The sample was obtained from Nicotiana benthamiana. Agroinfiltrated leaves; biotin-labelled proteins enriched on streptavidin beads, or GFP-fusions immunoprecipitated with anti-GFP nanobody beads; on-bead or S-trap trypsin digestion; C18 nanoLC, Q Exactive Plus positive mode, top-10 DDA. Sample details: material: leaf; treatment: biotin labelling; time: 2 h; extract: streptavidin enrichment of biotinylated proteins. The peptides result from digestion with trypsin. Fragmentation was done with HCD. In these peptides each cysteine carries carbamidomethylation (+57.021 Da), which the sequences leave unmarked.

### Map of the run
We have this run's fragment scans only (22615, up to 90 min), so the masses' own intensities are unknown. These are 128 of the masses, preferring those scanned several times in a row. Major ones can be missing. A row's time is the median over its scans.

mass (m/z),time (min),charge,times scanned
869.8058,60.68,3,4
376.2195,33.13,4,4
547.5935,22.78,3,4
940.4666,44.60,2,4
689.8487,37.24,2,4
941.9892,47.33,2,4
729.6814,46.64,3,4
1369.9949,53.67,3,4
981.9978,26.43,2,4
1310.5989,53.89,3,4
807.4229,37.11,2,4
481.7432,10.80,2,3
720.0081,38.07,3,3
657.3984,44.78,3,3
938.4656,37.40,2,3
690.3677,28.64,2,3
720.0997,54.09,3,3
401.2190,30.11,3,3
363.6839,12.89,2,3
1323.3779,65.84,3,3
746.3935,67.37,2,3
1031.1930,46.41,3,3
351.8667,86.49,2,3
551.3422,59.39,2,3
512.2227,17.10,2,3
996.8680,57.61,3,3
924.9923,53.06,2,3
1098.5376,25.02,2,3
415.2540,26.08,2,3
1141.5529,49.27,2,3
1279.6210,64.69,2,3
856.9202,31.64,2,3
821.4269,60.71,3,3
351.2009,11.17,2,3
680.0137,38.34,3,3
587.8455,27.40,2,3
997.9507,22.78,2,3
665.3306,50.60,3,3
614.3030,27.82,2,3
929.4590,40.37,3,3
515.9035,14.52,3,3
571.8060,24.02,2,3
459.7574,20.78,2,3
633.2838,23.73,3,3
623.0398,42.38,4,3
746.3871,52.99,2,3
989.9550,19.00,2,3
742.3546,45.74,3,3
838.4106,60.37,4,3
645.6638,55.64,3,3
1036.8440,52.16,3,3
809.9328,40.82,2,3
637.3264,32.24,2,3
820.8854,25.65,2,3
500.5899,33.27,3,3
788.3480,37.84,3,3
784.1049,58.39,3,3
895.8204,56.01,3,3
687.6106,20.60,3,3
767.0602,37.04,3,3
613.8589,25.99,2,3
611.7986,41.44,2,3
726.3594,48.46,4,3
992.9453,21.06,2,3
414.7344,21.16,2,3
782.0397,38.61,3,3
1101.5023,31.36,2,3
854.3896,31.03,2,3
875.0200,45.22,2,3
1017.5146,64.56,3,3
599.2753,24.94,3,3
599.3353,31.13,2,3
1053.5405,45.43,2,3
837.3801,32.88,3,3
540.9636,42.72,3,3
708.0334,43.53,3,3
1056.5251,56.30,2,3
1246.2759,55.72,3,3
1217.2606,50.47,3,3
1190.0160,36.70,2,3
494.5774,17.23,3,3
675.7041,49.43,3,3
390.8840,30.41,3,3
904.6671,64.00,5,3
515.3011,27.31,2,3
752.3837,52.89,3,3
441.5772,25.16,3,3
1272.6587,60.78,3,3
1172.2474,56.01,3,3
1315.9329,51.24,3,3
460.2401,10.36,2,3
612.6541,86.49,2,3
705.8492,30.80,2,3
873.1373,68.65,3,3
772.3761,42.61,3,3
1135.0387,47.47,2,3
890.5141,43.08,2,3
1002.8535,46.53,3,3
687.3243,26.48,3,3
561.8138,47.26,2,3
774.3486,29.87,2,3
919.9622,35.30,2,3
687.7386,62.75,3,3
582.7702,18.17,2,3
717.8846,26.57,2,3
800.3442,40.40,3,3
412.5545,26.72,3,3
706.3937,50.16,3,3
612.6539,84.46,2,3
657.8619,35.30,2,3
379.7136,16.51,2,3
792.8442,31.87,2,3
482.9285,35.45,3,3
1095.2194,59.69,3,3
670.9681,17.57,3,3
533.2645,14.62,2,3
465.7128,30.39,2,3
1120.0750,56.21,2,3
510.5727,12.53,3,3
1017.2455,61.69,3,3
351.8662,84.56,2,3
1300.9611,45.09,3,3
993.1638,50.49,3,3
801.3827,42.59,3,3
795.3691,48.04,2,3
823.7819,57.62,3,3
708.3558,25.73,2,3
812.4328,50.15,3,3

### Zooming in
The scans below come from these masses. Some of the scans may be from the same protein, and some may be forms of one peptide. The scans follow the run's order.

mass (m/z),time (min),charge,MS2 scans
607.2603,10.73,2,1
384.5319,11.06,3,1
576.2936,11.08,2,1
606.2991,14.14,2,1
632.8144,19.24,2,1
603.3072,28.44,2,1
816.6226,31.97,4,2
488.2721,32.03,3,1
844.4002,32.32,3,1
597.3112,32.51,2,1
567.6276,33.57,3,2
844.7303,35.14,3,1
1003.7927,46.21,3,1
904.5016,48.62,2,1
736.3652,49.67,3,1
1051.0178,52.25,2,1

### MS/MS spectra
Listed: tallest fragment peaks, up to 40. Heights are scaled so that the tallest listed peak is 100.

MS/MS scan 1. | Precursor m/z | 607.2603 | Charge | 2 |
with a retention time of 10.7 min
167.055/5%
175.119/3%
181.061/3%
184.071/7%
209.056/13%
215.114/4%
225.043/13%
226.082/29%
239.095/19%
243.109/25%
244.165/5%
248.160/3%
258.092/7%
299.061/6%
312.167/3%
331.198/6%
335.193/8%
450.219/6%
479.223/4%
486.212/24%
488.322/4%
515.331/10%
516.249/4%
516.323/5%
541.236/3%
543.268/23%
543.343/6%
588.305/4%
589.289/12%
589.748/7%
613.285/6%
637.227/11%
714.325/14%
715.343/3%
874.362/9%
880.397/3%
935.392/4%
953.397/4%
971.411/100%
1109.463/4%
Fragment ions:
248.160 y2
335.193 y3
450.219 y4
613.285 y5
714.325 y6
874.362 y7
971.411 y8
486.212 y8(2+)
243.109 b2
953.397 y8-H2O
541.236 y9-H2O(2+)
226.082 b2-NH3
215.114 a2
312.167 a3
258.092 internal PC
637.227 internal PCTYD
Candidate: NQPCTYDSTK
Chance of being right: 99%

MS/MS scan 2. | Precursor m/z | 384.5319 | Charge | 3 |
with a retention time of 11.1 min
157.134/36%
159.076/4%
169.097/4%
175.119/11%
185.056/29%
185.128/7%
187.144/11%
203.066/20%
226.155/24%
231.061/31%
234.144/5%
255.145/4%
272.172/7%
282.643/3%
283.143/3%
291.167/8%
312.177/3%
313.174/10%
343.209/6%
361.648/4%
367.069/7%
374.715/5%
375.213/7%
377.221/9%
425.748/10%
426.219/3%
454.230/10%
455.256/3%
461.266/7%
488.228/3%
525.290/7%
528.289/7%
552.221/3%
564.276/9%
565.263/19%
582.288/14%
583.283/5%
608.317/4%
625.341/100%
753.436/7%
Fragment ions:
175.119 y1
272.172 y2
343.209 y3
528.289 y5
625.341 y6
313.174 y6(2+)
753.436 y7
377.221 y7(2+)
425.748 y8(2+)
461.266 y9(2+)
231.061 b2
255.145 y2-NH3
608.317 y6-NH3
203.066 a2
169.097 internal AP
226.155 internal PK
283.143 internal PGQ
Candidate: DDAPKPGQAPR
Chance of being right: 99%

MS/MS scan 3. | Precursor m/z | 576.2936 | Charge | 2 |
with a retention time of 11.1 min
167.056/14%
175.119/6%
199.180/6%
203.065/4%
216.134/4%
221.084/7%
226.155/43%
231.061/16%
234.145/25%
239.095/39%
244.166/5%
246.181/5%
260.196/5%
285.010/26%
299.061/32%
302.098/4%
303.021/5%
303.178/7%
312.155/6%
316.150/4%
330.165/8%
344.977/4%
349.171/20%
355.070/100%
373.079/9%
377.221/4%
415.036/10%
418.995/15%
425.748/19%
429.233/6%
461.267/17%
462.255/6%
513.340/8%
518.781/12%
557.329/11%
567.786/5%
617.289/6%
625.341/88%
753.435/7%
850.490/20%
Same neutral mass as scan 2, at another charge and at about the same time. Shared peaks include scan 2's b2, y1, y6, y7, y7(2+), y8(2+) and y9(2+).
Fragment ions:
175.119 y1
625.341 y6
753.435 y7
377.221 y7(2+)
850.490 y8
425.748 y8(2+)
461.267 y9(2+)
518.781 y10(2+)
231.061 b2
302.098 b3
203.065 a2
567.786 p-NH3(2+)
Candidate: DDAPKPGQAPR
Chance of being right: 99%

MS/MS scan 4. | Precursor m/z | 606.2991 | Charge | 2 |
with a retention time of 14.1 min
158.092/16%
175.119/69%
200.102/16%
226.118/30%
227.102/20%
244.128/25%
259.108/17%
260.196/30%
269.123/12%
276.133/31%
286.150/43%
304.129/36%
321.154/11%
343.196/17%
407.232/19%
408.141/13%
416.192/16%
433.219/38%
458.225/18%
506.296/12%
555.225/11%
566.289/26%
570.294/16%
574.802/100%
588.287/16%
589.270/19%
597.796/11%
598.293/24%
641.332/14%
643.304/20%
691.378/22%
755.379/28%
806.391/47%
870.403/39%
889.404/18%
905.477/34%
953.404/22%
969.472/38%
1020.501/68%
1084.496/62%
Fragment ions: no ion series assigned
Candidate: none found

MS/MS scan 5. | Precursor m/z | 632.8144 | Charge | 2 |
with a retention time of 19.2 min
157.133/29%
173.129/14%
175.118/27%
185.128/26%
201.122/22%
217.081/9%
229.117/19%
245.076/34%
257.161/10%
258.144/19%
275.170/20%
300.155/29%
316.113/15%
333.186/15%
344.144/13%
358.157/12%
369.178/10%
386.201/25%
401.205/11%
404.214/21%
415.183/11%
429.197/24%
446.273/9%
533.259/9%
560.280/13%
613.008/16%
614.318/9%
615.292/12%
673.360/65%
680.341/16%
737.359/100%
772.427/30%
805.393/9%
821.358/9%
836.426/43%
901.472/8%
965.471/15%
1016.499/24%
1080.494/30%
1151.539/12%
Fragment ions:
175.118 y1
333.186 y3
446.273 y4
680.341 y6
737.359 y7
369.178 y7(2+)
836.426 y8
965.471 y9
1080.494 y10
1151.539 y11
185.128 b2
300.155 b3
429.197 b4
673.360 y7-CH4SO
772.427 y8-CH4SO
901.472 y9-CH4SO
1016.499 y10-CH4SO
157.133 a2
401.205 a4
173.129 internal IS-CO
201.122 internal IS
217.081 internal DE-CO
229.117 internal EV
245.076 internal DE
316.113 internal ADE
344.144 internal DEV
415.183 internal ADEV
Candidate: LADEVGSM(ox)ISAR
Chance of being right: 99%

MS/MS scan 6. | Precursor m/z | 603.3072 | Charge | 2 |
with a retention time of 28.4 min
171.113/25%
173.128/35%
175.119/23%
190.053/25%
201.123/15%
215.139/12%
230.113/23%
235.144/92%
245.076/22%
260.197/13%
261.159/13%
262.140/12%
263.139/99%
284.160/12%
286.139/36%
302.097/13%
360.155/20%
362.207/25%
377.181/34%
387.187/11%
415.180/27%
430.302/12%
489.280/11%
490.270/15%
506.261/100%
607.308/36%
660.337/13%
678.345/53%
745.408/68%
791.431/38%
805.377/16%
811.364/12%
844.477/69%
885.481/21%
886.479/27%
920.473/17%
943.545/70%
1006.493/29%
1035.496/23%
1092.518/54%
Fragment ions:
262.140 y2
506.261 y4
607.308 y5
678.345 y6
791.431 y7
920.473 y8
1035.496 y9
1092.518 y10
171.113 b2
286.139 b3
415.180 b4
660.337 y6-H2O
387.187 a4
302.097 internal GDE
360.155 internal PFD
Candidate: LGDELATPFDK
Chance of being right: 99%
Probably co-isolated: VYVVGEEGILK, charge 2, m/z 603.34; its peaks: y2 260.197, b2 263.139, b3 362.207, y4 430.302, y7 745.408, y8 844.477, y9 943.545

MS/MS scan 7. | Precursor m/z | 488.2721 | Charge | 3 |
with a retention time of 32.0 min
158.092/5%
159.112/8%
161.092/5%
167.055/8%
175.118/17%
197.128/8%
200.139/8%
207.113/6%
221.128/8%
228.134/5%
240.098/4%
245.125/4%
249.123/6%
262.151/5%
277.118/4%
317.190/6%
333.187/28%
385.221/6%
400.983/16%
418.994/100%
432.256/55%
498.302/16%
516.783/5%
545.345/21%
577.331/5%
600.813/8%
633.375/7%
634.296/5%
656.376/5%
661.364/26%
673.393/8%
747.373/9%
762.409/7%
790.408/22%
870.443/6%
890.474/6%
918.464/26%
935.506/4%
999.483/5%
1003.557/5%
Fragment ions:
175.118 y1
262.151 y2
333.187 y3
432.256 y4
673.393 y6
385.221 b3
498.302 b4
661.364 b5
790.408 b6
918.464 b7
158.092 y1-NH3
245.125 y2-NH3
656.376 y6-NH3
762.409 a6
890.474 a7
Candidate: IRDLYEQIVASR
Chance of being right: 99%

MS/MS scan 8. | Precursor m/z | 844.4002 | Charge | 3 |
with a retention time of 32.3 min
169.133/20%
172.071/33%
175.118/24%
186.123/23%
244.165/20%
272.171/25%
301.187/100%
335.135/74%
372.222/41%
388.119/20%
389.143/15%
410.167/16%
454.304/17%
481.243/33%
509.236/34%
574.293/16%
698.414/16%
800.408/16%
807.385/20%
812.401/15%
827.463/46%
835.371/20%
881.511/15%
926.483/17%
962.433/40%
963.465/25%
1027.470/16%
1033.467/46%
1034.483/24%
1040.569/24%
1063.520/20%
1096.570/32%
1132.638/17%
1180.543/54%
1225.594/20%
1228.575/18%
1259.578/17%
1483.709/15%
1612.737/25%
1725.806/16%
Fragment ions:
926.483 y8
1096.570 y10
1225.594 y11
1483.709 y13
1612.737 y14
1725.806 y15
963.465 y17(2+)
1063.520 y19(2+)
1180.543 y21(2+)
172.071 b2
335.135 b3
389.143 b4-NH3
Candidate: NGYAAESLIEEEEGINDHSVVQK
Chance of being right: 90%
Probably co-isolated: EEM(ox)SQLTGQNSGDVNVEINVAPGK, charge 3, m/z 844.73; its peaks: y3 301.187, y4 372.222, y7 698.414, y8 827.463, y10 1040.569

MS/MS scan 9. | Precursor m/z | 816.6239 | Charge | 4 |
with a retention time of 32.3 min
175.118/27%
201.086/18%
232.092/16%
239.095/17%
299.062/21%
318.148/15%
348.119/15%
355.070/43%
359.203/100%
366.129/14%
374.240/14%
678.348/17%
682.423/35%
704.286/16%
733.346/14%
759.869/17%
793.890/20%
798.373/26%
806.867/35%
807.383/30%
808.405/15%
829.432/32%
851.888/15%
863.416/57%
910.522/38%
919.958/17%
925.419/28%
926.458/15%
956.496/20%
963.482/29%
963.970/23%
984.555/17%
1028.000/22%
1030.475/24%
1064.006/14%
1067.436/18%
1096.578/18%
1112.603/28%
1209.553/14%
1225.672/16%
Compared with scan 8, this peptide measures about 732.29 Da heavier. Recurring here: scan 8's y10 and y17(2+). Moved by the same mass: scan 8's b3 to 1067.436 (b11 here).
Fragment ions:
374.240 y3
926.458 y8
1096.578 y10
806.867 y14(2+)
863.416 y15(2+)
919.958 y16(2+)
963.482 y17(2+)
1028.000 y18(2+)
1030.475 y29(3+)
232.092 b3
1067.436 b11
733.346 y13-H2O(2+)
798.373 y14-NH3(2+)
704.286 b15-H2O(2+)
Candidate: SSGAADDKN(deam)GYAAESLIEEEEGINDHSVVQK
Chance of being right: 70%

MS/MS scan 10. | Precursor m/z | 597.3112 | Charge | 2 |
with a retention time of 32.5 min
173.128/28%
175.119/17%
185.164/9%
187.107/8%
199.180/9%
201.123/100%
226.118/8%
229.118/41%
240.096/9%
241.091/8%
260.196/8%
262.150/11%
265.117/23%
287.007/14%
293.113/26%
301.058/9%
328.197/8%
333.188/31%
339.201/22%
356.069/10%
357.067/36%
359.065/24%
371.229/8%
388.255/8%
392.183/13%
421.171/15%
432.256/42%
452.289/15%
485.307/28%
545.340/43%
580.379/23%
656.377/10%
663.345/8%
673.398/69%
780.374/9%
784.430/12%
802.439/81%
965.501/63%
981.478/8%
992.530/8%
Compared with scan 7, the neutral mass is about 269.19 Da lighter. Recurring here: that scan's y1, y2, y3, y4 and y6. Moved by the same mass: that scan's b4 to 229.118 (b2 here), b5 to 392.183 (b3 here).
Fragment ions:
175.119 y1
262.150 y2
333.188 y3
432.256 y4
545.340 y5
673.398 y6
802.439 y7
965.501 y8
229.118 b2
392.183 b3
656.377 y6-NH3
328.197 y6-H2O(2+)
784.430 y7-H2O
201.123 a2
265.117 internal YE-CO
293.113 internal YE
371.229 internal IVAS
421.171 internal YEQ
Candidate: DLYEQIVASR
Chance of being right: 99%

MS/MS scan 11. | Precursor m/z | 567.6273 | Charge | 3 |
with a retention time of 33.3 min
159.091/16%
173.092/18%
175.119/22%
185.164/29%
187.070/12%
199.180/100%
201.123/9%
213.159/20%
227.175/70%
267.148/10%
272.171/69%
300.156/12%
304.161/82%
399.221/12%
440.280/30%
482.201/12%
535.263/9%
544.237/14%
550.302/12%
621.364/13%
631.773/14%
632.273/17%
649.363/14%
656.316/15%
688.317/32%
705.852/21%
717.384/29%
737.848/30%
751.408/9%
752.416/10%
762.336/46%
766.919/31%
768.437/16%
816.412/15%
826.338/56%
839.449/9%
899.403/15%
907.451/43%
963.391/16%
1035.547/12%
Fragment ions:
175.119 y1
304.161 y2
826.338 y6
963.391 y7
482.201 y7(2+)
631.773 y10(2+)
688.317 y11(2+)
737.848 y12(2+)
227.175 b2
762.336 y6-CH4SO
899.403 y7-CH4SO
656.316 y11-CH4SO(2+)
705.852 y12-CH4SO(2+)
199.180 a2
185.164 internal LV-CO
187.070 internal EG
213.159 internal LV
300.156 internal IEG
399.221 internal VIEG
632.273 y10(2+)+i
Candidate: ILVIEGLHPM(ox)YDER
Chance of being right: 99%

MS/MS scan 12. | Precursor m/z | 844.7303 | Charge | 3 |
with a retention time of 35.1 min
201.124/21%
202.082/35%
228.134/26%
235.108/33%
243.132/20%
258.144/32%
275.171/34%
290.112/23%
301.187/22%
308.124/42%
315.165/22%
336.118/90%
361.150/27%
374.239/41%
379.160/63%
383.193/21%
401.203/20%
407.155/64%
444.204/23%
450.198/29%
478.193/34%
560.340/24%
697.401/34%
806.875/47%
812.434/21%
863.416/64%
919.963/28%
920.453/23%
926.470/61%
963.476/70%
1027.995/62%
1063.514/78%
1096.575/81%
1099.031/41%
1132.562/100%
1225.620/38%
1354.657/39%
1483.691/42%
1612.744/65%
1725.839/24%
Compared with scan 8, this peptide measures about 0.99 Da heavier. The peaks in common include scan 8's y8, y10, y11, y13, y14, y15, y17(2+) and y19(2+). Shifted by that mass: scan 8's b3 to 336.118.
Fragment ions:
275.171 y2
374.239 y3
560.340 y5
697.401 y6
926.470 y8
1096.575 y10
1225.620 y11
1354.657 y12
1483.691 y13
1612.744 y14
806.875 y14(2+)
1725.839 y15
863.416 y15(2+)
919.963 y16(2+)
963.476 y17(2+)
1027.995 y18(2+)
1063.514 y19(2+)
1099.031 y20(2+)
336.118 b3
407.155 b4
478.193 b5
258.144 y2-NH3
308.124 a3
379.160 a4
450.198 a5
201.124 internal SL
228.134 internal IN
235.108 internal YA
243.132 internal IE
401.203 internal AESL
Candidate: N(deam)GYAAESLIEEEEGINDHSVVQK
Chance of being right: 90%

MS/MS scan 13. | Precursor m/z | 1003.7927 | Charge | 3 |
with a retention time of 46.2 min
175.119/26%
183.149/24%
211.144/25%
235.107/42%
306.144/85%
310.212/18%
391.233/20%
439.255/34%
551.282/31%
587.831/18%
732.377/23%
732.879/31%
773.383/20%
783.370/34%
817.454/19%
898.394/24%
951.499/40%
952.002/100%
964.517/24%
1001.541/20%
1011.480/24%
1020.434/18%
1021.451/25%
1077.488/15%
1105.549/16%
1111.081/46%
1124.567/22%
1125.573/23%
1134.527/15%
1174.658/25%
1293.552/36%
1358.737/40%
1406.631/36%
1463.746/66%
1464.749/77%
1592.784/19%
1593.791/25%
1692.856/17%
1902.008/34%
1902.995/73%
Fragment ions:
175.119 y1
1020.434 y8
1293.552 y10
1406.631 y11
1077.488 y18(2+)
Candidate: GGNPDSNTLISDMTTVICLDDYHSLDR
Chance of being right: 60%
Probably co-isolated: YAAISQDSGLVPIVEPEILLDGEHGIDR, charge 3, m/z 1002.85; its peaks: b2 235.107, b3 306.144, y7 783.370, y8 898.394, y9 1011.480, b11 1105.549, y10 1124.567, y13 1463.746, y14 1592.784

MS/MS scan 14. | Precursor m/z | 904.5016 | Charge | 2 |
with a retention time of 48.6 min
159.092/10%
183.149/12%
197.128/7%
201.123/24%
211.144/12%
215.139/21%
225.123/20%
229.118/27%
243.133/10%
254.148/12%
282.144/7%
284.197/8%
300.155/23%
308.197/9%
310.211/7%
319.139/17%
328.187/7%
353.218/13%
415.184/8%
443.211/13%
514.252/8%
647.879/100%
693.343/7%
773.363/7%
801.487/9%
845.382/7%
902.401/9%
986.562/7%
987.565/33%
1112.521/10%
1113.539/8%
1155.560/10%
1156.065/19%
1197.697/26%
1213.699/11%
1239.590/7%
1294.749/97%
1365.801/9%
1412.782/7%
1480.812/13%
Fragment ions:
987.565 y9
1197.697 y11
1294.749 y12
647.879 y12(2+)
1365.801 y13
1480.812 y14
229.118 b2
328.187 b3
443.211 b4
514.252 b5
201.123 a2
183.149 internal PL-CO
211.144 internal PL
308.197 internal PPL
Candidate: DIVDAPPLPALSFSPLR
Chance of being right: 90%
Probably co-isolated: VAILGAAGGIGQPLSLLMK, charge 2, m/z 905.04; its peaks: b3 284.197, y7 801.487, y12 1213.699, y15 1412.782

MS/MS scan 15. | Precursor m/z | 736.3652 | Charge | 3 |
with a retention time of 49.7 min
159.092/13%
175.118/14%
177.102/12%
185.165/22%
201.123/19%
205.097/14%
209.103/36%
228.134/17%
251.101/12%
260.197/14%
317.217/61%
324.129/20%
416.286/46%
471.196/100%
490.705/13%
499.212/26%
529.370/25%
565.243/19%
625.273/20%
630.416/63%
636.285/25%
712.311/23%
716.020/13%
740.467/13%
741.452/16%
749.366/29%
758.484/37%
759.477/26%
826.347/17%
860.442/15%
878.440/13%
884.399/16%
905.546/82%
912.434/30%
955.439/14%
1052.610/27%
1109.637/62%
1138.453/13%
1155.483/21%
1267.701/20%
Fragment ions:
260.197 y2
317.217 y3
416.286 y4
529.370 y5
630.416 y6
758.484 y7
905.546 y8
1052.610 y9
1109.637 y10
1267.701 y12
209.103 b2
324.129 b3
471.196 b4
625.273 b6
712.311 b7
826.347 b8
499.212 b10(2+)
1155.483 b12
740.467 y7-H2O
741.452 y7-NH3
860.442 y17-NH3(2+)
1138.453 b12-NH3
177.102 internal GF-CO
205.097 internal GF
Candidate: HADFPGSNNGTGFFQTIVGLK
Chance of being right: 99%

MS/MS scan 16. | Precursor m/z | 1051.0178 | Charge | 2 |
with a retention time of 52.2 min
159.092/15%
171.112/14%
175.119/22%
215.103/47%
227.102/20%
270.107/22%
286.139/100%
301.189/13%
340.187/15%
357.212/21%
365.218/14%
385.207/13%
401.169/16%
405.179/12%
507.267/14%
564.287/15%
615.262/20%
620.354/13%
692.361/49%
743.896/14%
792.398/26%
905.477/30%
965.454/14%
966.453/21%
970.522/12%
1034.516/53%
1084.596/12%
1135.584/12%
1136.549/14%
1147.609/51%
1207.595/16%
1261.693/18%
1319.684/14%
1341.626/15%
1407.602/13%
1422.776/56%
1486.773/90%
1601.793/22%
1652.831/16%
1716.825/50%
Fragment ions:
175.119 y1
564.287 y4
792.398 y6
905.477 y7
1034.516 y8
1147.609 y9
1486.773 y12
743.896 y12(2+)
1601.793 y13
1716.825 y14
215.103 b2
286.139 b3
385.207 b4
615.262 b6
970.522 y8-CH4SO
1422.776 y12-CH4SO
1652.831 y14-CH4SO
357.212 a4
171.112 internal AV
227.102 internal PE
340.187 internal PEL
401.169 internal DAVD
Candidate: VDAVDDPELLELVEM(ox)ELR
Chance of being right: 99%

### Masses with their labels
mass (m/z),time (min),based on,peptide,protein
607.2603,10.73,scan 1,NQPCTYDSTK,a variant or close relative of NbPPA1.1
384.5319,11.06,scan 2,DDAPKPGQAPR,40S ribosomal protein S26 (A0A1U7W6Q8)
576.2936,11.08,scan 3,DDAPKPGQAPR,40S ribosomal protein S26 (A0A1U7W6Q8)
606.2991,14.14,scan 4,not assigned,-
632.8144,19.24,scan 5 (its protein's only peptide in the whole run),LADEVGSM(ox)ISAR,Syntaxin-52-like (A0A1U7W9Q4) (rests on one peptide)
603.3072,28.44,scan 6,LGDELATPFDK,PDR1
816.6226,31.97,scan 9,SSGAADDKN(deam)GYAAESLIEEEEGINDHSVVQK (uncertain),"NbPPA1.1, if the peptide is right"
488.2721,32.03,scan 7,IRDLYEQIVASR,Phosphoribulokinase (A0A1S3X711)
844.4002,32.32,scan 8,NGYAAESLIEEEEGINDHSVVQK,NbPPA1.1
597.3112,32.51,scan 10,DLYEQIVASR,Phosphoribulokinase (A0A1S3X711)
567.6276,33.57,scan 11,ILVIEGLHPM(ox)YDER,Phosphoribulokinase (A0A1S3X711)
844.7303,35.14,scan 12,N(deam)GYAAESLIEEEEGINDHSVVQK,NbPPA1.1
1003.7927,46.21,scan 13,GGNPDSNTLISDMTTVICLDDYHSLDR (uncertain),"Phosphoribulokinase (A0A1S3X711), if the peptide is right"
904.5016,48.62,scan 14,DIVDAPPLPALSFSPLR,"Probable glutamyl endopeptidase, chloroplastic (A0A1U7W3Q2)"
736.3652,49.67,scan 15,HADFPGSNNGTGFFQTIVGLK,Phosphoribulokinase (A0A1S3X711)
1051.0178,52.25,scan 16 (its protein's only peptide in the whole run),VDAVDDPELLELVEM(ox)ELR,Elongation factor Tu (A0A1U7W4S3) (rests on one peptide)

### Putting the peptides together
- Scans 1, 8 and 12: 2 peptides of H(+)-exporting diphosphatase (NbPPA1.1, A0A238MN04, Nicotiana benthamiana) or of its close relatives. Scan 9 may belong here too.
- Scans 7, 10, 11 and 15: 4 peptides of Phosphoribulokinase (LOC107761746, A0A1S3X711, Nicotiana tabacum). These scans cover residues 176-189 and 364-396 of its 406 residues. Scan 13 may belong here too.